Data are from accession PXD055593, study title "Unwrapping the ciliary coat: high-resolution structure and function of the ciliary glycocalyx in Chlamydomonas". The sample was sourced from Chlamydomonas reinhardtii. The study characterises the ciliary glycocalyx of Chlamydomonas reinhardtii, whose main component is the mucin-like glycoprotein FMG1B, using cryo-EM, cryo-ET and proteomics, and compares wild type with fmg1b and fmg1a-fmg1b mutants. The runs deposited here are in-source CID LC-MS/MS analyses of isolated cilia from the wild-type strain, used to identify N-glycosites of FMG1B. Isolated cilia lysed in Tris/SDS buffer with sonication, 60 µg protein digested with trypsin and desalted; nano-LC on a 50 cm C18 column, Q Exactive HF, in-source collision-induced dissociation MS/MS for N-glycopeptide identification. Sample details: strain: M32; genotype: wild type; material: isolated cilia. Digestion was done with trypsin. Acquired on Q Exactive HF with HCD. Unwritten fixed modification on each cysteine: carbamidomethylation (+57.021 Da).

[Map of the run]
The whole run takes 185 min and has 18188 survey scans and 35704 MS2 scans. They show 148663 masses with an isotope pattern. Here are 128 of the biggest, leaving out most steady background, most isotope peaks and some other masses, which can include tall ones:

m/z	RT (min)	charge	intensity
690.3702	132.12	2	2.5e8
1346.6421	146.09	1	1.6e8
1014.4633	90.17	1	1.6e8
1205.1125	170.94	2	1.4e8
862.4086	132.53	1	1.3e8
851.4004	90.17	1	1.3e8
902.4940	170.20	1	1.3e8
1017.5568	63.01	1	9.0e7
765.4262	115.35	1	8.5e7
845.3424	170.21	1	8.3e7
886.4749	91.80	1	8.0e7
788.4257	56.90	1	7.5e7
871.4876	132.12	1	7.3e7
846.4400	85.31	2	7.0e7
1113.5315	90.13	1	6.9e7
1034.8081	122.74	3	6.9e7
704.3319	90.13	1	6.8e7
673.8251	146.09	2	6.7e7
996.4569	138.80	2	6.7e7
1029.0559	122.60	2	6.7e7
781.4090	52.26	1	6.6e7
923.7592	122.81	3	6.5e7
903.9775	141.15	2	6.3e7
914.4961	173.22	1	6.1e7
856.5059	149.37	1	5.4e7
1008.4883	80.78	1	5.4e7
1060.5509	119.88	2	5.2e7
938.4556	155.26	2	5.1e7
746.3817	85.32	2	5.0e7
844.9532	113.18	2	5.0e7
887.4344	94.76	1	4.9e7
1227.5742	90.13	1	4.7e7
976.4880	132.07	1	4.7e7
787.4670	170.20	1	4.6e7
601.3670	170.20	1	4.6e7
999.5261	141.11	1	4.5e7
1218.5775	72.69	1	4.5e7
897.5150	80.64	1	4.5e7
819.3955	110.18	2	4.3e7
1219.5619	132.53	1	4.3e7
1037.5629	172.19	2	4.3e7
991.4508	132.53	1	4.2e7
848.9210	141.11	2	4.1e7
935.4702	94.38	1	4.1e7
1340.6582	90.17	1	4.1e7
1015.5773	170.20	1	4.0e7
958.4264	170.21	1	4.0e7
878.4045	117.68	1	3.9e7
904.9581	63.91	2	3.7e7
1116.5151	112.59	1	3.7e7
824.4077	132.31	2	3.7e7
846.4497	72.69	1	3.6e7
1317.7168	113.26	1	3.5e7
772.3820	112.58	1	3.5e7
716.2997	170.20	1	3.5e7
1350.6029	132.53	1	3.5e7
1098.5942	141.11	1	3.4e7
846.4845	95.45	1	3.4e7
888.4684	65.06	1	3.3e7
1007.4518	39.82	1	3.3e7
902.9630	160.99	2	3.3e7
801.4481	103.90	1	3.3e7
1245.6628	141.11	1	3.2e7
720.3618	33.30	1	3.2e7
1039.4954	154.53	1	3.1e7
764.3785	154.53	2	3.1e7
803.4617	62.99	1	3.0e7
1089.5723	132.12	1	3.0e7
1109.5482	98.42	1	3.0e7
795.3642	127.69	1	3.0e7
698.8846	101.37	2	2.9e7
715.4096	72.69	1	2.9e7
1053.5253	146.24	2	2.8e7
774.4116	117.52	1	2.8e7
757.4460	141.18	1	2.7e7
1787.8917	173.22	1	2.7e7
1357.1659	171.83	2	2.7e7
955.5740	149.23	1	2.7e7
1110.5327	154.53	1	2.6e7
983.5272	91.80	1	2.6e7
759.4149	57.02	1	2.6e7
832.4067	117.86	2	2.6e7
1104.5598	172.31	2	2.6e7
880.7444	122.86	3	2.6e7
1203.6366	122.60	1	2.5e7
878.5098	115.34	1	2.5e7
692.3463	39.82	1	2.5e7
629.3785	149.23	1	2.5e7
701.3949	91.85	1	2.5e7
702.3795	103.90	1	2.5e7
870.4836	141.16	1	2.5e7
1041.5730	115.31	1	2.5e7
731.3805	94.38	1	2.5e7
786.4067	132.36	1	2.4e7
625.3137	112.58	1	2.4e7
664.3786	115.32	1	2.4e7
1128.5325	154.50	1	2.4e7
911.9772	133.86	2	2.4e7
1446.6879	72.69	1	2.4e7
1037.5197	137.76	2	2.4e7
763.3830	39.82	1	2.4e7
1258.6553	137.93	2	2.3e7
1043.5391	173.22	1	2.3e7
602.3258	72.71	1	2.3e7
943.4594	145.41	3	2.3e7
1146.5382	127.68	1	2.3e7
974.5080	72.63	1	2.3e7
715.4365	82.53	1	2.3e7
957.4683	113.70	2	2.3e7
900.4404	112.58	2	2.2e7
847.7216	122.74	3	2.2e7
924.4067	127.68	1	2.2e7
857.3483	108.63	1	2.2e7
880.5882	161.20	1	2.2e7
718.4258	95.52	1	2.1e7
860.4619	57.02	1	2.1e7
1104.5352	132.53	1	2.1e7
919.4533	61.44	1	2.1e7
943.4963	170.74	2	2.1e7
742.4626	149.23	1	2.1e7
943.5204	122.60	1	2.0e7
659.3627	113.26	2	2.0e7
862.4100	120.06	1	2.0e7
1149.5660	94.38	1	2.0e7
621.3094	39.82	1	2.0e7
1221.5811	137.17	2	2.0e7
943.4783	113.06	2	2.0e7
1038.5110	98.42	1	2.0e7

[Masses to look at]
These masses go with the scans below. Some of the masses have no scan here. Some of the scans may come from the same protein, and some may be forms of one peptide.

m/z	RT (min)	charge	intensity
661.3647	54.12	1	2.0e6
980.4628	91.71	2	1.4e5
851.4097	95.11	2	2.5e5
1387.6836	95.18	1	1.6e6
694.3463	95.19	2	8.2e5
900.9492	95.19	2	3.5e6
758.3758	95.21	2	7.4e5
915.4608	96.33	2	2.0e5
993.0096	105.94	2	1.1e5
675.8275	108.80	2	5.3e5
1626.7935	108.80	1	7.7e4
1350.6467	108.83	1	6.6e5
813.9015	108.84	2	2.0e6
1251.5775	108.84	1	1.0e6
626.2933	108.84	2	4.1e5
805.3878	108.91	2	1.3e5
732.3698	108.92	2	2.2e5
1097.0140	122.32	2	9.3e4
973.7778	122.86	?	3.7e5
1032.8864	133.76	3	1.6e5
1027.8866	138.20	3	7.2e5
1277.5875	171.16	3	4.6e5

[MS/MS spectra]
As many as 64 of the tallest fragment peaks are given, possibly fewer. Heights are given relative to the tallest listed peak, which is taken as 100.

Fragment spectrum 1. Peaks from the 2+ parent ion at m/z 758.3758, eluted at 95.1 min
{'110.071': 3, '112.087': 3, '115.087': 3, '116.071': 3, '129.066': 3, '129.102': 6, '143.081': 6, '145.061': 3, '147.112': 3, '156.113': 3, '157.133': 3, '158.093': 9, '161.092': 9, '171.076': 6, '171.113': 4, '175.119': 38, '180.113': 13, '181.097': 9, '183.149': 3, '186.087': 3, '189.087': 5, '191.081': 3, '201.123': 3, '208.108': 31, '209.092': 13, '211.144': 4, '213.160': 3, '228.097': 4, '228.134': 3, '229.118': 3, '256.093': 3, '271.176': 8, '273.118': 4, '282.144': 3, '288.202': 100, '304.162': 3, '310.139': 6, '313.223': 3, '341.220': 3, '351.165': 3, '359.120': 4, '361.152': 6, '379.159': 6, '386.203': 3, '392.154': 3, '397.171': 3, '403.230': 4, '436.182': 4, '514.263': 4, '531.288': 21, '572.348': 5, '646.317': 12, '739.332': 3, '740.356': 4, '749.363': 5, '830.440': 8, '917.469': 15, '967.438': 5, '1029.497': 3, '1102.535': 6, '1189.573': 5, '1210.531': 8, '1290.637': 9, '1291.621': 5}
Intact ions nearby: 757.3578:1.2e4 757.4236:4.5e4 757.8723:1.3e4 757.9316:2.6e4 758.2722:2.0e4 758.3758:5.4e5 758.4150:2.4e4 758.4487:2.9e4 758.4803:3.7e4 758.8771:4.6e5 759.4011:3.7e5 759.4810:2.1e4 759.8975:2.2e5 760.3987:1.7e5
Sequence: QPTSGQSAIDQDIR (near certain, 99%)
From: Cilia- and flagella-associated protein 77 (CFAP77, A8IB22)
Fragment matches:
{'110.071': 3 (n/a), '112.087': 3 (immonium R-NH3), '115.087': 3 (n/a), '116.071': 3 (n/a), '129.066': 3 (n/a), '129.102': 6 (n/a), '143.081': 6 (n/a), '145.061': 3 (internal-SG), '147.112': 3 (n/a), '156.113': 3 (n/a), '157.133': 3 (n/a), '158.093': 9 (y(1)-NH3), '161.092': 9 (internal-TS-CO), '171.076': 6 (internal-TS-H2O), '171.113': 4 (n/a), '175.119': 38 (y(1)), '180.113': 13 (n/a), '181.097': 9 (n/a), '183.149': 3 (n/a), '186.087': 3 (internal-GQ), '189.087': 5 (internal-TS), '191.081': 3 (n/a), '201.123': 3 (internal-ID-CO), '208.108': 31 (b(2)-H2O), '209.092': 13 (b(2)-NH3), '211.144': 4 (n/a), '213.160': 3 (n/a), '228.097': 4 (n/a), '228.134': 3 (n/a), '229.118': 3 (internal-ID), '256.093': 3 (n/a), '271.176': 8 (y(2)-NH3), '273.118': 4 (internal-SGQ), '282.144': 3 (n/a), '288.202': 100 (y(2)), '304.162': 3 (n/a), '310.139': 6 (b(3)-NH3), '313.223': 3 (n/a), '341.220': 3 (n/a), '351.165': 3 (n/a), '359.120': 4 (internal-DQD), '361.152': 6 (n/a), '379.159': 6 (n/a), '386.203': 3 (y(3)-NH3), '392.154': 3 (n/a), '397.171': 3 (b(4)-NH3), '403.230': 4 (y(3)), '436.182': 4 (n/a), '514.263': 4 (y(4)-NH3), '531.288': 21 (y(4)), '572.348': 5 (n/a), '646.317': 12 (y(5)), '739.332': 3 (b(8)-H2O), '740.356': 4 (n/a), '749.363': 5 (precursor-H2O^2+), '830.440': 8 (y(7)), '917.469': 15 (y(8)), '967.438': 5 (b(10)-H2O), '1029.497': 3 (n/a), '1102.535': 6 (y(10)), '1189.573': 5 (y(11)), '1210.531': 8 (b(12)-H2O), '1290.637': 9 (y(12)), '1291.621': 5 (n/a)}

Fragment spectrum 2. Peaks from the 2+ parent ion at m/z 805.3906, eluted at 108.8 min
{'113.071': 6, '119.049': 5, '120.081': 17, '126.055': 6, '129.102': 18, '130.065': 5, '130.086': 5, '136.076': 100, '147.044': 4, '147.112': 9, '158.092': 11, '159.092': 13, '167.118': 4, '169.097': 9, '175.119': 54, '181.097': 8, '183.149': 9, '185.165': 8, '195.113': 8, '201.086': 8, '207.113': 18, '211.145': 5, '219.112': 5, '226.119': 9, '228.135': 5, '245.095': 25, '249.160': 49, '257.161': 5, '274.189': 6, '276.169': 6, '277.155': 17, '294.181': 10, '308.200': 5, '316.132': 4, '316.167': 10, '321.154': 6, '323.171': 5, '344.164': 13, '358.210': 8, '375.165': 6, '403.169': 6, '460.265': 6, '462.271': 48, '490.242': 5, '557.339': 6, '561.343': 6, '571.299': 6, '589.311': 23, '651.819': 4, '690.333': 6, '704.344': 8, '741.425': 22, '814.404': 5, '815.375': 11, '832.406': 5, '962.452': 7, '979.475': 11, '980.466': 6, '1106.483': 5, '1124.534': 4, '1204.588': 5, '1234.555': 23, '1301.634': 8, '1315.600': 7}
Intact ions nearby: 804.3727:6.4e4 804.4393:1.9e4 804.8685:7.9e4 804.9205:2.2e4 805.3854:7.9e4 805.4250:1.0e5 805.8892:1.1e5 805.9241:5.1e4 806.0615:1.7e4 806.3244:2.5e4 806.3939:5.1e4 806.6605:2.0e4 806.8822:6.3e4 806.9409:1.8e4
Sequence: YLVQ[Ammonia-loss]GAYQDEWVR (long shot, 35%) or YLVQGAYQ[Ammonia-loss]DEWVR (long shot, 30%)
The fragments leave the site open.
From: Cilia- and flagella-associated protein 77 (CFAP77, A8IB22), if the peptide is right
Fragment matches for the first candidate:
{'113.071': 6 (n/a), '119.049': 5 (n/a), '120.081': 17 (n/a), '126.055': 6 (n/a), '129.102': 18 (n/a), '130.065': 5 (n/a), '130.086': 5 (n/a), '136.076': 100 (immonium Y), '147.044': 4 (n/a), '147.112': 9 (n/a), '158.092': 11 (y(1)-NH3), '159.092': 13 (immonium W), '167.118': 4 (n/a), '169.097': 9 (n/a), '175.119': 54 (y(1)), '181.097': 8 (n/a), '183.149': 9 (n/a), '185.165': 8 (n/a), '195.113': 8 (n/a), '201.086': 8 (n/a), '207.113': 18 (n/a), '211.145': 5 (n/a), '219.112': 5 (n/a), '226.119': 9 (n/a), '228.135': 5 (n/a), '245.095': 25 (n/a), '249.160': 49 (a(2)), '257.161': 5 (y(2)-NH3), '274.189': 6 (y(2)), '276.169': 6 (n/a), '277.155': 17 (b(2)), '294.181': 10 (n/a), '308.200': 5 (n/a), '316.132': 4 (internal-EW), '316.167': 10 (n/a), '321.154': 6 (n/a), '323.171': 5 (n/a), '344.164': 13 (n/a), '358.210': 8 (b(3)-H2O), '375.165': 6 (n/a), '403.169': 6 (n/a), '460.265': 6 (y(3)), '462.271': 48 (n/a), '490.242': 5 (n/a), '557.339': 6 (n/a), '561.343': 6 (n/a), '571.299': 6 (y(4)-H2O), '589.311': 23 (y(4)), '651.819': 4 (n/a), '690.333': 6 (n/a), '704.344': 8 (y(5)), '741.425': 22 (n/a), '814.404': 5 (n/a), '815.375': 11 (y(6)-NH3), '832.406': 5 (y(6)), '962.452': 7 (n/a), '979.475': 11 (n/a), '980.466': 6 (n/a), '1106.483': 5 (y(9)-NH3), '1124.534': 4 (n/a), '1204.588': 5 (n/a), '1234.555': 23 (y(10)), '1301.634': 8 (n/a), '1315.600': 7 (y(11)-H2O)}

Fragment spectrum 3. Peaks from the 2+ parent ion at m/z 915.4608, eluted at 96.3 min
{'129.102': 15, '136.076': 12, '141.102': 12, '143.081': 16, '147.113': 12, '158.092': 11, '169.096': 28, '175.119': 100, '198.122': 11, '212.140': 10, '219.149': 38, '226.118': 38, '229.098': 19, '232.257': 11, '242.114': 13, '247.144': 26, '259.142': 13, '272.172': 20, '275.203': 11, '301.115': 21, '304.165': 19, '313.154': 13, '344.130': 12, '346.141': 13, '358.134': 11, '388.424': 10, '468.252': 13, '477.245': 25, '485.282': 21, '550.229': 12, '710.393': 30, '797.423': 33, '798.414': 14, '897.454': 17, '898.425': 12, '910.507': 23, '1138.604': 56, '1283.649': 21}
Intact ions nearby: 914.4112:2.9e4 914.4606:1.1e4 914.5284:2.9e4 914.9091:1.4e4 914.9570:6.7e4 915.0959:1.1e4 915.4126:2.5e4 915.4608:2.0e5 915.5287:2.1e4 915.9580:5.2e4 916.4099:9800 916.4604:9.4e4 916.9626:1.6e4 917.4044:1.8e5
Sequence: FVGAGDGSPMLSPQPAAAR picked at isotope +1 (very likely, 90%)
From: Uncharacterized protein (CHLRE_01g034500v5, A0A2K3E742)
Fragment matches:
{'129.102': 15 (n/a), '136.076': 12 (n/a), '141.102': 12 (internal-PA-CO), '143.081': 16 (internal-AA), '147.113': 12 (n/a), '158.092': 11 (y(1)-NH3), '169.096': 28 (internal-PA), '175.119': 100 (y(1)), '198.122': 11 (internal-PQ-CO), '212.140': 10 (n/a), '219.149': 38 (a(2)), '226.118': 38 (internal-PQ), '229.098': 19 (internal-PM), '232.257': 11 (n/a), '242.114': 13 (internal-GSP), '247.144': 26 (b(2)), '259.142': 13 (n/a), '272.172': 20 (n/a), '275.203': 11 (n/a), '301.115': 21 (internal-GAGD), '304.165': 19 (b(3)), '313.154': 13 (n/a), '344.130': 12 (n/a), '346.141': 13 (n/a), '358.134': 11 (n/a), '388.424': 10 (n/a), '468.252': 13 (y(5)-NH3), '477.245': 25 (n/a), '485.282': 21 (y(5)), '550.229': 12 (n/a), '710.393': 30 (y(7)), '797.423': 33 (y(8)), '798.414': 14 (n/a), '897.454': 17 (n/a), '898.425': 12 (n/a), '910.507': 23 (y(9)), '1138.604': 56 (y(11)), '1283.649': 21 (n/a)}

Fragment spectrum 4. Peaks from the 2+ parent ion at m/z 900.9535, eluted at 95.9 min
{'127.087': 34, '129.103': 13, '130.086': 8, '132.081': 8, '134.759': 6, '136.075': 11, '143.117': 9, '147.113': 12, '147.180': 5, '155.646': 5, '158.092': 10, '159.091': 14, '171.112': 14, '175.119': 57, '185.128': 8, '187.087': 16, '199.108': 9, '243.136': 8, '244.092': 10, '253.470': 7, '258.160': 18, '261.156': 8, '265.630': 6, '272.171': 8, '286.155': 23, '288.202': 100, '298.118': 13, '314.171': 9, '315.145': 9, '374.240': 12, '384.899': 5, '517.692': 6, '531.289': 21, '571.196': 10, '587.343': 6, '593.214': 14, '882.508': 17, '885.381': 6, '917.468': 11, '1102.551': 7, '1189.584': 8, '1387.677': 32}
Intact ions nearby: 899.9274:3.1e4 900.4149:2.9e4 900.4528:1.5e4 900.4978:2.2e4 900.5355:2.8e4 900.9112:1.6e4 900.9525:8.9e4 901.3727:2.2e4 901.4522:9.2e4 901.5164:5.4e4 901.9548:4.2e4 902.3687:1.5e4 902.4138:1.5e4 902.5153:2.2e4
Relative to scan 1, this peptide measures about 285.16 Da heavier. The two peak together, so the shorter may have broken off the longer in the ion source. Shared peaks include that scan's y(1), y(2), y(4), y(8), y(10) and y(11).
Sequence: VWQPTSGQSAIDQDIR (near certain, 99%)
From: Cilia- and flagella-associated protein 77 (CFAP77, A8IB22)
Fragment matches:
{'127.087': 34 (n/a), '129.103': 13 (n/a), '130.086': 8 (n/a), '132.081': 8 (n/a), '134.759': 6 (n/a), '136.075': 11 (n/a), '143.117': 9 (n/a), '147.113': 12 (n/a), '147.180': 5 (n/a), '155.646': 5 (n/a), '158.092': 10 (y(1)-NH3), '159.091': 14 (immonium W), '171.112': 14 (internal-PT-CO), '175.119': 57 (y(1)), '185.128': 8 (internal-AI), '187.087': 16 (n/a), '199.108': 9 (internal-PT), '243.136': 8 (n/a), '244.092': 10 (internal-DQ), '253.470': 7 (n/a), '258.160': 18 (a(2)), '261.156': 8 (n/a), '265.630': 6 (n/a), '272.171': 8 (n/a), '286.155': 23 (b(2)), '288.202': 100 (y(2)), '298.118': 13 (n/a), '314.171': 9 (n/a), '315.145': 9 (internal-WQ), '374.240': 12 (n/a), '384.899': 5 (n/a), '517.692': 6 (n/a), '531.289': 21 (y(4)), '571.196': 10 (n/a), '587.343': 6 (n/a), '593.214': 14 (n/a), '882.508': 17 (n/a), '885.381': 6 (n/a), '917.468': 11 (y(8)), '1102.551': 7 (y(10)), '1189.584': 8 (y(11)), '1387.677': 32 (y(13))}

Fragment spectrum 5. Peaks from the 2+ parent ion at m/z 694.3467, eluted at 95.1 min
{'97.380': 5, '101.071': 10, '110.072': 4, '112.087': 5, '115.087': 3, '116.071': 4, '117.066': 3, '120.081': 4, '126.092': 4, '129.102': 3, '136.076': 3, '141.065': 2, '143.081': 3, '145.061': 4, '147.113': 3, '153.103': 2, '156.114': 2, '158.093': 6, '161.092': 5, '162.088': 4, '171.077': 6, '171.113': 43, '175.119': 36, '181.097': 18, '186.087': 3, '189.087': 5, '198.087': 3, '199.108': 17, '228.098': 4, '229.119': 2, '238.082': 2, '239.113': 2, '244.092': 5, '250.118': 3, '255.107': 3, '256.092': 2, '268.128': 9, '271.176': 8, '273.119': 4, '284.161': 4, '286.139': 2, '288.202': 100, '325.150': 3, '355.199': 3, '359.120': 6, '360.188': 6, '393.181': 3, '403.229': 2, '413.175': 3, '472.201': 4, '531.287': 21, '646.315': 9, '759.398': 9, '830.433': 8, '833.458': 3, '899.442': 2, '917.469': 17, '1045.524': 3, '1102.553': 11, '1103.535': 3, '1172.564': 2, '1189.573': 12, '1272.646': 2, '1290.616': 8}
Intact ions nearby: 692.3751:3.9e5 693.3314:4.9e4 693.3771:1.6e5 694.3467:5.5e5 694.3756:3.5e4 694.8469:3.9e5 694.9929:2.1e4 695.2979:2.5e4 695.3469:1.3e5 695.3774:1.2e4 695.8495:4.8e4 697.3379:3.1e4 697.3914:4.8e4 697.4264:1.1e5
Against scan 1, this peptide measures about 128.06 Da lighter. The two peak together, so the shorter may have broken off the longer in the ion source. The peaks in common include that scan's y(3), y(4), y(5), y(7), y(8), y(10), y(11) and y(12).
Sequence: PTSGQSAIDQDIR (near certain, 99%)
From: Cilia- and flagella-associated protein 77 (CFAP77, A8IB22)
Fragment matches:
{'97.380': 5 (n/a), '101.071': 10 (immonium Q), '110.072': 4 (n/a), '112.087': 5 (immonium R-NH3), '115.087': 3 (n/a), '116.071': 4 (n/a), '117.066': 3 (internal-SG-CO), '120.081': 4 (n/a), '126.092': 4 (n/a), '129.102': 3 (n/a), '136.076': 3 (n/a), '141.065': 2 (n/a), '143.081': 3 (n/a), '145.061': 4 (internal-SG), '147.113': 3 (n/a), '153.103': 2 (n/a), '156.114': 2 (n/a), '158.093': 6 (y(1)-NH3), '161.092': 5 (internal-TS-CO), '162.088': 4 (n/a), '171.077': 6 (internal-TS-H2O), '171.113': 43 (a(2)), '175.119': 36 (y(1)), '181.097': 18 (b(2)-H2O), '186.087': 3 (internal-GQ), '189.087': 5 (internal-TS), '198.087': 3 (n/a), '199.108': 17 (b(2)), '228.098': 4 (n/a), '229.119': 2 (internal-ID), '238.082': 2 (n/a), '239.113': 2 (n/a), '244.092': 5 (internal-DQ), '250.118': 3 (n/a), '255.107': 3 (internal-SGQ-H2O), '256.092': 2 (n/a), '268.128': 9 (b(3)-H2O), '271.176': 8 (y(2)-NH3), '273.119': 4 (internal-SGQ), '284.161': 4 (n/a), '286.139': 2 (b(3)), '288.202': 100 (y(2)), '325.150': 3 (b(4)-H2O), '355.199': 3 (n/a), '359.120': 6 (internal-DQD), '360.188': 6 (n/a), '393.181': 3 (n/a), '403.229': 2 (y(3)), '413.175': 3 (n/a), '472.201': 4 (internal-IDQD), '531.287': 21 (y(4)), '646.315': 9 (y(5)), '759.398': 9 (y(6)), '830.433': 8 (y(7)), '833.458': 3 (n/a), '899.442': 2 (n/a), '917.469': 17 (y(8)), '1045.524': 3 (y(9)), '1102.553': 11 (y(10)), '1103.535': 3 (n/a), '1172.564': 2 (n/a), '1189.573': 12 (y(11)), '1272.646': 2 (n/a), '1290.616': 8 (y(12))}

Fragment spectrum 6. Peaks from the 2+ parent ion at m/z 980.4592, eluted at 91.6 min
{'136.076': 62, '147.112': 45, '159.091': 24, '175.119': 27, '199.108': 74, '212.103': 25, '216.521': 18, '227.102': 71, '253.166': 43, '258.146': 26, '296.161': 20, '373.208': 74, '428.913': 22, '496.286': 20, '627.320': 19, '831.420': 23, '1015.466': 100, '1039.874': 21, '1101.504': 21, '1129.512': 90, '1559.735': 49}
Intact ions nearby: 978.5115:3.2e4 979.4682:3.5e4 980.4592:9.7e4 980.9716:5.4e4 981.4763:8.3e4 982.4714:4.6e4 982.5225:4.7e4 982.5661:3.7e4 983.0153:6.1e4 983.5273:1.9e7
Sequence: IRPEMWSDNPPTYPEK (very likely, 90%)
From: Phosphoglycerate mutase-like protein (CHLRE_03g165900v5, A0A2K3DWR3)
Fragment matches:
{'136.076': 62 (immonium Y), '147.112': 45 (y(1)), '159.091': 24 (immonium W), '175.119': 27 (n/a), '199.108': 74 (internal-PT), '212.103': 25 (internal-NP), '216.521': 18 (n/a), '227.102': 71 (internal-PE), '253.166': 43 (b(2)-NH3), '258.146': 26 (y(2)-H2O), '296.161': 20 (internal-PPT), '373.208': 74 (y(3)), '428.913': 22 (n/a), '496.286': 20 (b(4)), '627.320': 19 (b(5)), '831.420': 23 (y(7)), '1015.466': 100 (b(8)), '1039.874': 21 (n/a), '1101.504': 21 (a(9)), '1129.512': 90 (b(9)), '1559.735': 49 (n/a)}

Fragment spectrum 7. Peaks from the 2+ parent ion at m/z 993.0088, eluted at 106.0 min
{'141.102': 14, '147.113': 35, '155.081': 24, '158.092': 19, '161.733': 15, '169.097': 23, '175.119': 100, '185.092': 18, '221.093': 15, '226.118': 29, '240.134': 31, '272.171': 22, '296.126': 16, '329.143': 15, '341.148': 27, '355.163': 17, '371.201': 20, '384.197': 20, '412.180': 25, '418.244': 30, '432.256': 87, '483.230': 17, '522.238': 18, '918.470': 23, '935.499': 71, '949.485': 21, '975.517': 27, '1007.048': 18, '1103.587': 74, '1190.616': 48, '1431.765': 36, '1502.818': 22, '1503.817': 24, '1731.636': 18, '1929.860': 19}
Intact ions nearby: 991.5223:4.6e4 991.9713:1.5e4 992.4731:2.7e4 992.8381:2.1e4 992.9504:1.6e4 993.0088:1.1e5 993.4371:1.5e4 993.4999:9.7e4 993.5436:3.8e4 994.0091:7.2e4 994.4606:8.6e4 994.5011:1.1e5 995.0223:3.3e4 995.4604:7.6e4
Sequence: DGPAAAAGALSPAPPPPDLSGR (very likely, 90%)
From: PLAT domain-containing protein (CHLRE_03g166800v5, A0A2K3DWS6)
Fragment matches:
{'141.102': 14 (internal-PA-CO), '147.113': 35 (n/a), '155.081': 24 (internal-GP), '158.092': 19 (y(1)-NH3), '161.733': 15 (n/a), '169.097': 23 (internal-PA), '175.119': 100 (y(1)), '185.092': 18 (internal-SP), '221.093': 15 (n/a), '226.118': 29 (internal-GPA), '240.134': 31 (internal-PAA), '272.171': 22 (n/a), '296.126': 16 (n/a), '329.143': 15 (n/a), '341.148': 27 (b(4)), '355.163': 17 (n/a), '371.201': 20 (n/a), '384.197': 20 (n/a), '412.180': 25 (b(5)), '418.244': 30 (n/a), '432.256': 87 (y(4)), '483.230': 17 (n/a), '522.238': 18 (n/a), '918.470': 23 (y(9)-NH3), '935.499': 71 (y(9)), '949.485': 21 (n/a), '975.517': 27 (n/a), '1007.048': 18 (n/a), '1103.587': 74 (y(11)), '1190.616': 48 (y(12)), '1431.765': 36 (y(15)), '1502.818': 22 (y(16)), '1503.817': 24 (y(16) 13C), '1731.636': 18 (n/a), '1929.860': 19 (n/a)}

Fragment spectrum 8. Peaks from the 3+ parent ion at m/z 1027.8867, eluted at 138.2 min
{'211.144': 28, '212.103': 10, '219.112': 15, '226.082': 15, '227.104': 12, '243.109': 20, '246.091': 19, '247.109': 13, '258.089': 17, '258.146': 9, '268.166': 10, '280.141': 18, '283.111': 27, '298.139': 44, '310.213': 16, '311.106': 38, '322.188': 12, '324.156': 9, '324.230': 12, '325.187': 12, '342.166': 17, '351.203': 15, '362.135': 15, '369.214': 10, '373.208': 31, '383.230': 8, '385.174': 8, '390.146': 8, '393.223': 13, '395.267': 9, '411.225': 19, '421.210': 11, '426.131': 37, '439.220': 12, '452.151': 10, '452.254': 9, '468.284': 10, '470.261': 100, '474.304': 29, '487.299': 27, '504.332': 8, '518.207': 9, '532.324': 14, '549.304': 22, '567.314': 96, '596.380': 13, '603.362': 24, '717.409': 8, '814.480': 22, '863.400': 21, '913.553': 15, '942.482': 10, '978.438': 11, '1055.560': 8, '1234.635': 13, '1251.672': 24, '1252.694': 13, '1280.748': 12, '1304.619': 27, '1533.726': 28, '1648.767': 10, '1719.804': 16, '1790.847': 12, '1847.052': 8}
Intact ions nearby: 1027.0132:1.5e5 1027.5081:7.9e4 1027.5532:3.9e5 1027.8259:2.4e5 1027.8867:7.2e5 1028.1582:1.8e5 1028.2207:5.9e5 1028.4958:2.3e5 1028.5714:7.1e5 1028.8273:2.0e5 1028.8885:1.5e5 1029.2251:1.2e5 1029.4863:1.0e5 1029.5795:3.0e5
Sequence: GSMNQNPLLAHAPLGTVKPVLFNNPPPEK picked at isotope +1 (likely, 80%) or GSMNQN[Deamidated]PLLAHAPLGTVKPVLFNNPPPEK (long shot, 10%)
The 1 Da shift has two readings: isotope or deamidation.
From: Cilia- and flagella-associated protein 77 (CFAP77, A8IB22)
Fragment matches for the first candidate:
{'211.144': 28 (n/a), '212.103': 10 (n/a), '219.112': 15 (n/a), '226.082': 15 (n/a), '227.104': 12 (n/a), '243.109': 20 (n/a), '246.091': 19 (n/a), '247.109': 13 (n/a), '258.089': 17 (b(3)-H2O), '258.146': 9 (y(2)-H2O), '268.166': 10 (internal-PLG), '280.141': 18 (internal-AHA), '283.111': 27 (n/a), '298.139': 44 (n/a), '310.213': 16 (internal-PVL), '311.106': 38 (n/a), '322.188': 12 (internal-LAH), '324.156': 9 (internal-PPE), '324.230': 12 (internal-PLL), '325.187': 12 (internal-NPL), '342.166': 17 (n/a), '351.203': 15 (n/a), '362.135': 15 (n/a), '369.214': 10 (internal-PLGT), '373.208': 31 (y(3)), '383.230': 8 (n/a), '385.174': 8 (n/a), '390.146': 8 (b(4)), '393.223': 13 (n/a), '395.267': 9 (internal-PLLA), '411.225': 19 (n/a), '421.210': 11 (internal-PPPE), '426.131': 37 (n/a), '439.220': 12 (n/a), '452.151': 10 (n/a), '452.254': 9 (y(4)-H2O), '468.284': 10 (internal-PLGTV), '470.261': 100 (y(4)), '474.304': 29 (n/a), '487.299': 27 (n/a), '504.332': 8 (n/a), '518.207': 9 (b(5)), '532.324': 14 (internal-PLLAH), '549.304': 22 (y(5)-H2O), '567.314': 96 (y(5)), '596.380': 13 (internal-PLGTVK), '603.362': 24 (internal-PLLAHA), '717.409': 8 (n/a), '814.480': 22 (n/a), '863.400': 21 (n/a), '913.553': 15 (n/a), '942.482': 10 (y(8)), '978.438': 11 (n/a), '1055.560': 8 (y(9)), '1234.635': 13 (y(11)-NH3), '1251.672': 24 (y(11)), '1252.694': 13 (n/a), '1280.748': 12 (n/a), '1304.619': 27 (n/a), '1533.726': 28 (n/a), '1648.767': 10 (n/a), '1719.804': 16 (n/a), '1790.847': 12 (n/a), '1847.052': 8 (y(17))}

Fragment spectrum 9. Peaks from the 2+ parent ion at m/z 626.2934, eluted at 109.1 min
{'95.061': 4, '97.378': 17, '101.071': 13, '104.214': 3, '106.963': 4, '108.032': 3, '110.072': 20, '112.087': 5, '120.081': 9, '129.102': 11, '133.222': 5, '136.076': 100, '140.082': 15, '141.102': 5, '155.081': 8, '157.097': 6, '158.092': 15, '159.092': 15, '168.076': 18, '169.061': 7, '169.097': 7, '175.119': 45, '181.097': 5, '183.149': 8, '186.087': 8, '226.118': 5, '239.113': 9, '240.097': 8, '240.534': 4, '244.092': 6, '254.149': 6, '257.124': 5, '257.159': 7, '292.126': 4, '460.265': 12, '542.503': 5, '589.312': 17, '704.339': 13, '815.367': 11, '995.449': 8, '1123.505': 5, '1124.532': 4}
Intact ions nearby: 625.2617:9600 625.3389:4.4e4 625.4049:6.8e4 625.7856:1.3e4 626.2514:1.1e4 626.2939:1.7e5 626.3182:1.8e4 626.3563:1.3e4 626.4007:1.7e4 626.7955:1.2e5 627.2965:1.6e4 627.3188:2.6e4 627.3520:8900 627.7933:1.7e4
Sequence: QGAYQDEWVR (near certain, 99%)
From: Cilia- and flagella-associated protein 77 (CFAP77, A8IB22)
Fragment matches:
{'95.061': 4 (n/a), '97.378': 17 (n/a), '101.071': 13 (a(1)), '104.214': 3 (n/a), '106.963': 4 (n/a), '108.032': 3 (n/a), '110.072': 20 (n/a), '112.087': 5 (immonium R-NH3), '120.081': 9 (n/a), '129.102': 11 (n/a), '133.222': 5 (n/a), '136.076': 100 (immonium Y), '140.082': 15 (n/a), '141.102': 5 (n/a), '155.081': 8 (n/a), '157.097': 6 (n/a), '158.092': 15 (a(2)), '159.092': 15 (immonium W), '168.076': 18 (b(2)-H2O), '169.061': 7 (b(2)-NH3), '169.097': 7 (n/a), '175.119': 45 (y(1)), '181.097': 5 (n/a), '183.149': 8 (n/a), '186.087': 8 (b(2)), '226.118': 5 (n/a), '239.113': 9 (b(3)-H2O), '240.097': 8 (b(3)-NH3), '240.534': 4 (n/a), '244.092': 6 (internal-QD), '254.149': 6 (n/a), '257.124': 5 (b(3)), '257.159': 7 (y(2)-NH3), '292.126': 4 (internal-YQ), '460.265': 12 (y(3)), '542.503': 5 (n/a), '589.312': 17 (y(4)), '704.339': 13 (y(5)), '815.367': 11 (y(6)-NH3), '995.449': 8 (y(7)), '1123.505': 5 (y(9)), '1124.532': 4 (n/a)}

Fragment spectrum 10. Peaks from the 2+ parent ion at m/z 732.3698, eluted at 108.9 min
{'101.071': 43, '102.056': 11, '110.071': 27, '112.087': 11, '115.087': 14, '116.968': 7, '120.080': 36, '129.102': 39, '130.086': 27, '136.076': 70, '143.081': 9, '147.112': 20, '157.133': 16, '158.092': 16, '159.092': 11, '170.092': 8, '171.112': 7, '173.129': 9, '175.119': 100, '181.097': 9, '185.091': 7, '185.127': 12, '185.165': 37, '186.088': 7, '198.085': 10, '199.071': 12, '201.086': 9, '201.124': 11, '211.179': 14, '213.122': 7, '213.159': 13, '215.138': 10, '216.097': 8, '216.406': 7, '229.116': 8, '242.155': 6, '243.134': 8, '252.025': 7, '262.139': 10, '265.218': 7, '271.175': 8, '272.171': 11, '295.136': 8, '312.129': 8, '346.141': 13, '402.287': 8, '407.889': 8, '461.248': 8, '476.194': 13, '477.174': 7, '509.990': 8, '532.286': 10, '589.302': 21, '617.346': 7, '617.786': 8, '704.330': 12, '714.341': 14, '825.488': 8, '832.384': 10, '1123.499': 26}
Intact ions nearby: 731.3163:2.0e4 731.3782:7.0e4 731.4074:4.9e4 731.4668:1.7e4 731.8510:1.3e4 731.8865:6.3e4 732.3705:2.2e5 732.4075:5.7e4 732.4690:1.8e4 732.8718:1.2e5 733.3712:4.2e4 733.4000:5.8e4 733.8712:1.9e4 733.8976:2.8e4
Compared with scan 9, this peptide measures about 212.15 Da heavier. The peaks in common include that scan's y(1), y(4), y(5) and y(9).
Sequence: LVQGAYQDEWVR (near certain, 99%)
From: Cilia- and flagella-associated protein 77 (CFAP77, A8IB22)
Fragment matches:
{'101.071': 43 (immonium Q), '102.056': 11 (n/a), '110.071': 27 (n/a), '112.087': 11 (immonium R-NH3), '115.087': 14 (n/a), '116.968': 7 (n/a), '120.080': 36 (n/a), '129.102': 39 (n/a), '130.086': 27 (n/a), '136.076': 70 (immonium Y), '143.081': 9 (n/a), '147.112': 20 (n/a), '157.133': 16 (n/a), '158.092': 16 (y(1)-NH3), '159.092': 11 (immonium W), '170.092': 8 (n/a), '171.112': 7 (n/a), '173.129': 9 (n/a), '175.119': 100 (y(1)), '181.097': 9 (n/a), '185.091': 7 (n/a), '185.127': 12 (n/a), '185.165': 37 (a(2)), '186.088': 7 (n/a), '198.085': 10 (n/a), '199.071': 12 (n/a), '201.086': 9 (n/a), '201.124': 11 (n/a), '211.179': 14 (n/a), '213.122': 7 (n/a), '213.159': 13 (b(2)), '215.138': 10 (n/a), '216.097': 8 (n/a), '216.406': 7 (n/a), '229.116': 8 (n/a), '242.155': 6 (n/a), '243.134': 8 (n/a), '252.025': 7 (n/a), '262.139': 10 (n/a), '265.218': 7 (n/a), '271.175': 8 (n/a), '272.171': 11 (n/a), '295.136': 8 (n/a), '312.129': 8 (n/a), '346.141': 13 (n/a), '402.287': 8 (n/a), '407.889': 8 (n/a), '461.248': 8 (n/a), '476.194': 13 (n/a), '477.174': 7 (n/a), '509.990': 8 (n/a), '532.286': 10 (n/a), '589.302': 21 (y(4)), '617.346': 7 (n/a), '617.786': 8 (n/a), '704.330': 12 (y(5)), '714.341': 14 (n/a), '825.488': 8 (n/a), '832.384': 10 (y(6)), '1123.499': 26 (y(9))}

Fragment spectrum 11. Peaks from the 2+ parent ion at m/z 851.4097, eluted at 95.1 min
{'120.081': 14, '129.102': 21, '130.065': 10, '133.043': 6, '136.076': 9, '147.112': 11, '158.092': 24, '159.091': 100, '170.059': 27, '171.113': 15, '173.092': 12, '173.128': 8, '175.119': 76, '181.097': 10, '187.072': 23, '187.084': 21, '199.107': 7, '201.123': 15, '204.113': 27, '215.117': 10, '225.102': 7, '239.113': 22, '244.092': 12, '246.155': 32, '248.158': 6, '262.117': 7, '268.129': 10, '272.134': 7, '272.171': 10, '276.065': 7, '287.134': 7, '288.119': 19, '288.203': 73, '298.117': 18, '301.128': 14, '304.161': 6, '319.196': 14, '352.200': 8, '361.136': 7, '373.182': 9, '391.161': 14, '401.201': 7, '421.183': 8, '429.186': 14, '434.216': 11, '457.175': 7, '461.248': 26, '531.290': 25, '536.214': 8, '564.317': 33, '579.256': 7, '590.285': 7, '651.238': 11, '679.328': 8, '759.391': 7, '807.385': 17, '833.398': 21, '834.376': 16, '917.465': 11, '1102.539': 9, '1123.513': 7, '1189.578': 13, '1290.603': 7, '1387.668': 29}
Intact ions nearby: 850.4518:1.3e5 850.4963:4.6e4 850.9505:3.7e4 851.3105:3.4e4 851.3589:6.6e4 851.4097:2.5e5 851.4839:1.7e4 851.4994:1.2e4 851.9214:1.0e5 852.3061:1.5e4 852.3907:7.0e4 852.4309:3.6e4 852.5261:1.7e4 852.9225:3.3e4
Compared with scan 4, this peptide measures about 99.09 Da lighter. Shared peaks include scan 4's y(1), y(2), y(4), y(8), y(10), y(11) and y(13).
Sequence: WQPTSGQSAIDQDIR (near certain, 99%)
From: Cilia- and flagella-associated protein 77 (CFAP77, A8IB22)
Fragment matches:
{'120.081': 14 (n/a), '129.102': 21 (n/a), '130.065': 10 (n/a), '133.043': 6 (n/a), '136.076': 9 (n/a), '147.112': 11 (n/a), '158.092': 24 (y(1)-NH3), '159.091': 100 (immonium W), '170.059': 27 (n/a), '171.113': 15 (n/a), '173.092': 12 (n/a), '173.128': 8 (n/a), '175.119': 76 (y(1)), '181.097': 10 (n/a), '187.072': 23 (n/a), '187.084': 21 (n/a), '199.107': 7 (n/a), '201.123': 15 (n/a), '204.113': 27 (n/a), '215.117': 10 (n/a), '225.102': 7 (n/a), '239.113': 22 (n/a), '244.092': 12 (n/a), '246.155': 32 (n/a), '248.158': 6 (n/a), '262.117': 7 (n/a), '268.129': 10 (n/a), '272.134': 7 (n/a), '272.171': 10 (n/a), '276.065': 7 (n/a), '287.134': 7 (internal-QSA), '288.119': 19 (n/a), '288.203': 73 (y(2)), '298.117': 18 (b(2)-NH3), '301.128': 14 (n/a), '304.161': 6 (n/a), '319.196': 14 (n/a), '352.200': 8 (n/a), '361.136': 7 (n/a), '373.182': 9 (n/a), '391.161': 14 (n/a), '401.201': 7 (n/a), '421.183': 8 (n/a), '429.186': 14 (n/a), '434.216': 11 (n/a), '457.175': 7 (n/a), '461.248': 26 (n/a), '531.290': 25 (y(4)), '536.214': 8 (n/a), '564.317': 33 (n/a), '579.256': 7 (n/a), '590.285': 7 (n/a), '651.238': 11 (n/a), '679.328': 8 (n/a), '759.391': 7 (y(6)), '807.385': 17 (n/a), '833.398': 21 (n/a), '834.376': 16 (n/a), '917.465': 11 (y(8)), '1102.539': 9 (y(10)), '1123.513': 7 (n/a), '1189.578': 13 (y(11)), '1290.603': 7 (y(12)), '1387.668': 29 (y(13))}

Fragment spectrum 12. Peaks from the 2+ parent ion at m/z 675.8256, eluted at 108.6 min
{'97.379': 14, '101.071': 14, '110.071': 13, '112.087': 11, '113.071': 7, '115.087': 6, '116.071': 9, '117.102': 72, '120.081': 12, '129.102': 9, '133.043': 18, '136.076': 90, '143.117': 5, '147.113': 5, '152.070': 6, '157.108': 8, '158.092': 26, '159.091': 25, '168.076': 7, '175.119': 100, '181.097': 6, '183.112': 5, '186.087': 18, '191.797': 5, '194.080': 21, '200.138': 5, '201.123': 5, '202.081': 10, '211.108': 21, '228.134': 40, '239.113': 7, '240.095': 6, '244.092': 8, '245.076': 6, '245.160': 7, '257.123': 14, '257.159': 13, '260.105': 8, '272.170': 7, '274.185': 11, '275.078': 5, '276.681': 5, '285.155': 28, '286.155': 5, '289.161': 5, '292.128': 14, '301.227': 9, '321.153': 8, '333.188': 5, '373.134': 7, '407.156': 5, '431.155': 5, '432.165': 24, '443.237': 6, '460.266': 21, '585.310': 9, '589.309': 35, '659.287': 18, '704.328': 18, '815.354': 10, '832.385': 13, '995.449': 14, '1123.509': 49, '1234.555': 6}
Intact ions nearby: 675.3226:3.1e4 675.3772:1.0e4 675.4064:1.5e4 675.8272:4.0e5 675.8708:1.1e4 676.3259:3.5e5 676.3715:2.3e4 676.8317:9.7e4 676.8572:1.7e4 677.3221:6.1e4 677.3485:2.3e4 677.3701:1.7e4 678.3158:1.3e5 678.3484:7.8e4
Against scan 9, this peptide measures about 99.06 Da heavier. The peaks in common include that scan's y(1), y(3), y(4), y(5), y(7) and y(9). Shifted by that mass: that scan's b(2) to 285.155 (b(3) here).
Sequence: VQGAYQDEWVR (near certain, 99%)
From: Cilia- and flagella-associated protein 77 (CFAP77, A8IB22)
Fragment matches:
{'97.379': 14 (n/a), '101.071': 14 (immonium Q), '110.071': 13 (n/a), '112.087': 11 (immonium R-NH3), '113.071': 7 (n/a), '115.087': 6 (n/a), '116.071': 9 (n/a), '117.102': 72 (n/a), '120.081': 12 (n/a), '129.102': 9 (n/a), '133.043': 18 (n/a), '136.076': 90 (immonium Y), '143.117': 5 (n/a), '147.113': 5 (n/a), '152.070': 6 (n/a), '157.108': 8 (y(1)-H2O), '158.092': 26 (y(1)-NH3), '159.091': 25 (immonium W), '168.076': 7 (n/a), '175.119': 100 (y(1)), '181.097': 6 (n/a), '183.112': 5 (n/a), '186.087': 18 (internal-QG), '191.797': 5 (n/a), '194.080': 21 (n/a), '200.138': 5 (a(2)), '201.123': 5 (n/a), '202.081': 10 (n/a), '211.108': 21 (b(2)-NH3), '228.134': 40 (b(2)), '239.113': 7 (n/a), '240.095': 6 (n/a), '244.092': 8 (internal-QD), '245.076': 6 (internal-DE), '245.160': 7 (n/a), '257.123': 14 (internal-QGA), '257.159': 13 (a(3)), '260.105': 8 (n/a), '272.170': 7 (n/a), '274.185': 11 (y(2)), '275.078': 5 (n/a), '276.681': 5 (n/a), '285.155': 28 (b(3)), '286.155': 5 (internal-WV), '289.161': 5 (n/a), '292.128': 14 (internal-YQ), '301.227': 9 (n/a), '321.153': 8 (n/a), '333.188': 5 (n/a), '373.134': 7 (internal-QDE), '407.156': 5 (internal-YQD), '431.155': 5 (internal-DEW), '432.165': 24 (n/a), '443.237': 6 (y(3)-NH3), '460.266': 21 (y(3)), '585.310': 9 (n/a), '589.309': 35 (y(4)), '659.287': 18 (n/a), '704.328': 18 (y(5)), '815.354': 10 (y(6)-NH3), '832.385': 13 (y(6)), '995.449': 14 (y(7)), '1123.509': 49 (y(9)), '1234.555': 6 (y(10)-NH3)}

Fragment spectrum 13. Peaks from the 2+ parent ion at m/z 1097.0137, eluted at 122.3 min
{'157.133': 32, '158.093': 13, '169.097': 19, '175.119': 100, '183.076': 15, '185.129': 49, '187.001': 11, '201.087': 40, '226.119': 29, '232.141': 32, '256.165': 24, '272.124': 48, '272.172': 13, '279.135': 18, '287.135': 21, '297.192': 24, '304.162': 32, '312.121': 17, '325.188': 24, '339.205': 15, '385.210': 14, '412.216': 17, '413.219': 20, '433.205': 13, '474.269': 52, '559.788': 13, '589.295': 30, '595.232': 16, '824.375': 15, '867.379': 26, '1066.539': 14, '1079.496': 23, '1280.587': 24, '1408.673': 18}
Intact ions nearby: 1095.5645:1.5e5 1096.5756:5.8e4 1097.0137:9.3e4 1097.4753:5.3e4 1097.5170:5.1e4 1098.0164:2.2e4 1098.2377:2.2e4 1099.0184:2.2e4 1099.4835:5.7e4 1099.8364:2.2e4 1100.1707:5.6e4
Sequence: ALAEAEAEQWQVYDDAVER (near certain, 99%)
From: Uncharacterized protein (CHLRE_01g034500v5, A0A2K3E742)
Fragment matches:
{'157.133': 32 (a(2)), '158.093': 13 (y(1)-NH3), '169.097': 19 (n/a), '175.119': 100 (y(1)), '183.076': 15 (internal-AE-H2O), '185.129': 49 (b(2)), '187.001': 11 (n/a), '201.087': 40 (internal-AE), '226.119': 29 (n/a), '232.141': 32 (n/a), '256.165': 24 (b(3)), '272.124': 48 (internal-AEA), '272.172': 13 (n/a), '279.135': 18 (n/a), '287.135': 21 (y(2)-NH3), '297.192': 24 (n/a), '304.162': 32 (y(2)), '312.121': 17 (n/a), '325.188': 24 (n/a), '339.205': 15 (n/a), '385.210': 14 (b(4)), '412.216': 17 (n/a), '413.219': 20 (n/a), '433.205': 13 (n/a), '474.269': 52 (y(4)), '559.788': 13 (n/a), '589.295': 30 (y(5)), '595.232': 16 (n/a), '824.375': 15 (n/a), '867.379': 26 (y(7)), '1066.539': 14 (n/a), '1079.496': 23 (n/a), '1280.587': 24 (y(10)), '1408.673': 18 (y(11))}

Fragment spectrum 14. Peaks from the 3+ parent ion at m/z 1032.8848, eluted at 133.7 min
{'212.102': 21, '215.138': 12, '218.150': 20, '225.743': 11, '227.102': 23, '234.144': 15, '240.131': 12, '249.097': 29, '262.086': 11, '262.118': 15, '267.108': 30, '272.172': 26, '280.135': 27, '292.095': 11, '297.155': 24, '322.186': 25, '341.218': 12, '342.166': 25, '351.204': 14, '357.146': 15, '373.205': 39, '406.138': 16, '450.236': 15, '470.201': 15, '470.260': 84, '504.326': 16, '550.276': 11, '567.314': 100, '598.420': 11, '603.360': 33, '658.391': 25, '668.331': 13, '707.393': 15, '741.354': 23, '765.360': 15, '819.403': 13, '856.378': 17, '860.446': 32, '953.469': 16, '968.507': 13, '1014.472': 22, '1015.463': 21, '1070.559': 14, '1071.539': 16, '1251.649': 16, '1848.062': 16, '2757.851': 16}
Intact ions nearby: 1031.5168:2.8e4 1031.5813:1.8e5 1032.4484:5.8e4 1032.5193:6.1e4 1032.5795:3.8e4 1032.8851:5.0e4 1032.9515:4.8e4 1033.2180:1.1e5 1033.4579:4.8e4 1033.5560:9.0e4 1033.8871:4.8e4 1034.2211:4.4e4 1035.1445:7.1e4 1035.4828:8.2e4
Sequence: GSM[Oxidation]NQNPLLAHAPLGTVKPVLFNNPPPEK (toss-up, 60%)
From: Cilia- and flagella-associated protein 77 (CFAP77, A8IB22), if the peptide is right
Fragment matches:
{'212.102': 21 (n/a), '215.138': 12 (n/a), '218.150': 20 (n/a), '225.743': 11 (n/a), '227.102': 23 (n/a), '234.144': 15 (n/a), '240.131': 12 (n/a), '249.097': 29 (n/a), '262.086': 11 (n/a), '262.118': 15 (n/a), '267.108': 30 (n/a), '272.172': 26 (n/a), '280.135': 27 (n/a), '292.095': 11 (b(3)), '297.155': 24 (n/a), '322.186': 25 (internal-LAH), '341.218': 12 (n/a), '342.166': 25 (n/a), '351.204': 14 (n/a), '357.146': 15 (n/a), '373.205': 39 (y(3)), '406.138': 16 (b(4)), '450.236': 15 (n/a), '470.201': 15 (b(5)-CH4SO), '470.260': 84 (y(4)), '504.326': 16 (n/a), '550.276': 11 (y(5)-NH3), '567.314': 100 (y(5)), '598.420': 11 (n/a), '603.360': 33 (internal-PLLAHA), '658.391': 25 (n/a), '668.331': 13 (n/a), '707.393': 15 (n/a), '741.354': 23 (n/a), '765.360': 15 (n/a), '819.403': 13 (n/a), '856.378': 17 (n/a), '860.446': 32 (n/a), '953.469': 16 (n/a), '968.507': 13 (n/a), '1014.472': 22 (n/a), '1015.463': 21 (n/a), '1070.559': 14 (n/a), '1071.539': 16 (n/a), '1251.649': 16 (y(11)), '1848.062': 16 (n/a), '2757.851': 16 (n/a)}

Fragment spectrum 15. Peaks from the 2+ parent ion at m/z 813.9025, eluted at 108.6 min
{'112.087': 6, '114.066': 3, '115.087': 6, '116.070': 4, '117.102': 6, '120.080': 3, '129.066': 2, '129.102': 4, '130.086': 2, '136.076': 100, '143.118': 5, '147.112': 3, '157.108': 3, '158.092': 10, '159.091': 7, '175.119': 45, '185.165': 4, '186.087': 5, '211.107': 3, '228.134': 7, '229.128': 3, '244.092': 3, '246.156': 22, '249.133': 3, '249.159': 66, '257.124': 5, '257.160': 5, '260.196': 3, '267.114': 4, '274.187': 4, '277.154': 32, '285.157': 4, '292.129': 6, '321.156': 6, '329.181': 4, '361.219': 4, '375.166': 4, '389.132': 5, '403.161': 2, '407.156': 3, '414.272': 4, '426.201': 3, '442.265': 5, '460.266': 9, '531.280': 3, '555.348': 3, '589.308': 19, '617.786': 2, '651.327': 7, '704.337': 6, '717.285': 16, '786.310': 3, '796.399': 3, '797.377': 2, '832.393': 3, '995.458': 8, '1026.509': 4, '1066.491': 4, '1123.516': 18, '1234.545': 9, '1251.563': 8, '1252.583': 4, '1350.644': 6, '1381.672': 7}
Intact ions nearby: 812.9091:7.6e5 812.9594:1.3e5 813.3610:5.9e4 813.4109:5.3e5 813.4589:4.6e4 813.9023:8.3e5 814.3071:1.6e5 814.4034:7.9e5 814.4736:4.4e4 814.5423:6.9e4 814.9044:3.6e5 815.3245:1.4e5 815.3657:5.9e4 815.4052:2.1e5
Against scan 10, the neutral mass is about 163.07 Da heavier. Shared peaks include scan 10's y(1), y(4), y(5), y(6) and y(9).
Sequence: YLVQGAYQDEWVR (near certain, 99%)
From: Cilia- and flagella-associated protein 77 (CFAP77, A8IB22)
Fragment matches:
{'112.087': 6 (immonium R-NH3), '114.066': 3 (n/a), '115.087': 6 (n/a), '116.070': 4 (n/a), '117.102': 6 (n/a), '120.080': 3 (n/a), '129.066': 2 (internal-GA), '129.102': 4 (n/a), '130.086': 2 (n/a), '136.076': 100 (immonium Y), '143.118': 5 (n/a), '147.112': 3 (n/a), '157.108': 3 (y(1)-H2O), '158.092': 10 (y(1)-NH3), '159.091': 7 (immonium W), '175.119': 45 (y(1)), '185.165': 4 (n/a), '186.087': 5 (internal-QG), '211.107': 3 (n/a), '228.134': 7 (internal-VQ), '229.128': 3 (n/a), '244.092': 3 (internal-QD), '246.156': 22 (n/a), '249.133': 3 (n/a), '249.159': 66 (a(2)), '257.124': 5 (internal-QGA), '257.160': 5 (y(2)-NH3), '260.196': 3 (n/a), '267.114': 4 (n/a), '274.187': 4 (y(2)), '277.154': 32 (b(2)), '285.157': 4 (internal-VQG), '292.129': 6 (internal-YQ), '321.156': 6 (n/a), '329.181': 4 (n/a), '361.219': 4 (n/a), '375.166': 4 (n/a), '389.132': 5 (n/a), '403.161': 2 (n/a), '407.156': 3 (internal-YQD), '414.272': 4 (n/a), '426.201': 3 (n/a), '442.265': 5 (n/a), '460.266': 9 (y(3)), '531.280': 3 (n/a), '555.348': 3 (n/a), '589.308': 19 (y(4)), '617.786': 2 (n/a), '651.327': 7 (n/a), '704.337': 6 (y(5)), '717.285': 16 (n/a), '786.310': 3 (n/a), '796.399': 3 (n/a), '797.377': 2 (n/a), '832.393': 3 (y(6)), '995.458': 8 (y(7)), '1026.509': 4 (n/a), '1066.491': 4 (y(8)), '1123.516': 18 (y(9)), '1234.545': 9 (y(10)-NH3), '1251.563': 8 (y(10)), '1252.583': 4 (n/a), '1350.644': 6 (y(11)), '1381.672': 7 (n/a)}

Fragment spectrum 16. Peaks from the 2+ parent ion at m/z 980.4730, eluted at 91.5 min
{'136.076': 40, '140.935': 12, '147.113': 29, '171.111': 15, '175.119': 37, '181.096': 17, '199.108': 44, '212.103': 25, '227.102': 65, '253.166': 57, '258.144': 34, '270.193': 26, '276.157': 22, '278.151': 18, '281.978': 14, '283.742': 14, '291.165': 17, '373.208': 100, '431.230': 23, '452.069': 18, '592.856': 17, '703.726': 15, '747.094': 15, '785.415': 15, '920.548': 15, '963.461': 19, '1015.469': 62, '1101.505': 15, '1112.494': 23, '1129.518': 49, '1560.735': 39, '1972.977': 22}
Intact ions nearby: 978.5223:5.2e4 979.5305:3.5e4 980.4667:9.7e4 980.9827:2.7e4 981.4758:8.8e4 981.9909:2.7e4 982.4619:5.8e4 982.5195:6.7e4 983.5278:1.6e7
Same precursor as scan 6 and at about the same time. The peaks in common include that scan's b(8), b(9), y(1) and y(3).
Sequence: IRPEMWSDNPPTYPEK (very likely, 90%)
From: Phosphoglycerate mutase-like protein (CHLRE_03g165900v5, A0A2K3DWR3)
Fragment matches:
{'136.076': 40 (immonium Y), '140.935': 12 (n/a), '147.113': 29 (y(1)), '171.111': 15 (n/a), '175.119': 37 (n/a), '181.096': 17 (internal-PT-H2O), '199.108': 44 (internal-PT), '212.103': 25 (internal-NP), '227.102': 65 (internal-PE), '253.166': 57 (b(2)-NH3), '258.144': 34 (y(2)-H2O), '270.193': 26 (b(2)), '276.157': 22 (y(2)), '278.151': 18 (n/a), '281.978': 14 (n/a), '283.742': 14 (n/a), '291.165': 17 (n/a), '373.208': 100 (y(3)), '431.230': 23 (n/a), '452.069': 18 (n/a), '592.856': 17 (n/a), '703.726': 15 (n/a), '747.094': 15 (n/a), '785.415': 15 (n/a), '920.548': 15 (n/a), '963.461': 19 (n/a), '1015.469': 62 (b(8)), '1101.505': 15 (n/a), '1112.494': 23 (b(9)-NH3), '1129.518': 49 (b(9)), '1560.735': 39 (n/a), '1972.977': 22 (n/a)}

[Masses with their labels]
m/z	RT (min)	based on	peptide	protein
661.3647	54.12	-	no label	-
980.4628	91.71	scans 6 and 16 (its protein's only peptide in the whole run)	IRPEMWSDNPPTYPEK	Phosphoglycerate mutase-like protein (A0A2K3DWR3) (rests on one peptide)
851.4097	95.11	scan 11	WQPTSGQSAIDQDIR	CFAP77
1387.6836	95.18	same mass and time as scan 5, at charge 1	PTSGQSAIDQDIR	CFAP77
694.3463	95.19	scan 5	PTSGQSAIDQDIR	CFAP77
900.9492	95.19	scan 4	VWQPTSGQSAIDQDIR	CFAP77
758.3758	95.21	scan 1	QPTSGQSAIDQDIR	CFAP77
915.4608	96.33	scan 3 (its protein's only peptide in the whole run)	FVGAGDGSPMLSPQPAAAR picked at isotope +1	Uncharacterized protein (A0A2K3E742) (rests on one peptide)
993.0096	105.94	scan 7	DGPAAAAGALSPAPPPPDLSGR	PLAT domain-containing protein (A0A2K3DWS6)
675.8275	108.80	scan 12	VQGAYQDEWVR	CFAP77
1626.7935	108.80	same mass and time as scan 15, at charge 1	YLVQGAYQDEWVR	CFAP77
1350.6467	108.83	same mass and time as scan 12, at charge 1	VQGAYQDEWVR	CFAP77
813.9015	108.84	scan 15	YLVQGAYQDEWVR	CFAP77
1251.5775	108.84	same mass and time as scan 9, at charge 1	QGAYQDEWVR	CFAP77
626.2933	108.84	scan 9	QGAYQDEWVR	CFAP77
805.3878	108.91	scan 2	YLVQ[Ammonia-loss]GAYQDEWVR (only a guess)	CFAP77, if the peptide is right
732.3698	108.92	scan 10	LVQGAYQDEWVR	CFAP77
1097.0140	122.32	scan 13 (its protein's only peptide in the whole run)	ALAEAEAEQWQVYDDAVER	Uncharacterized protein (A0A2K3E742) (rests on one peptide)
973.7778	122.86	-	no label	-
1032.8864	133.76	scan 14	GSM[Oxidation]NQNPLLAHAPLGTVKPVLFNNPPPEK (uncertain)	CFAP77, if the peptide is right
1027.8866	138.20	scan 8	GSMNQNPLLAHAPLGTVKPVLFNNPPPEK picked at isotope +1 (uncertain)	CFAP77
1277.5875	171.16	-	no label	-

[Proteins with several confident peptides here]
- Scans 1, 4, 5, 8, 9, 10, 11, 12 and 15: 9 peptides of Cilia- and flagella-associated protein 77 (CFAP77, A8IB22). These scans cover residues 2-17, 23-51 and 172-184 of its 270 residues. Scans 2 and 14 may belong here too.
- Scans 3 and 13: 2 peptides of Uncharacterized protein (CHLRE_01g034500v5, A0A2K3E742). These scans cover residues 172-190 and 3184-3202 of its 4587 residues.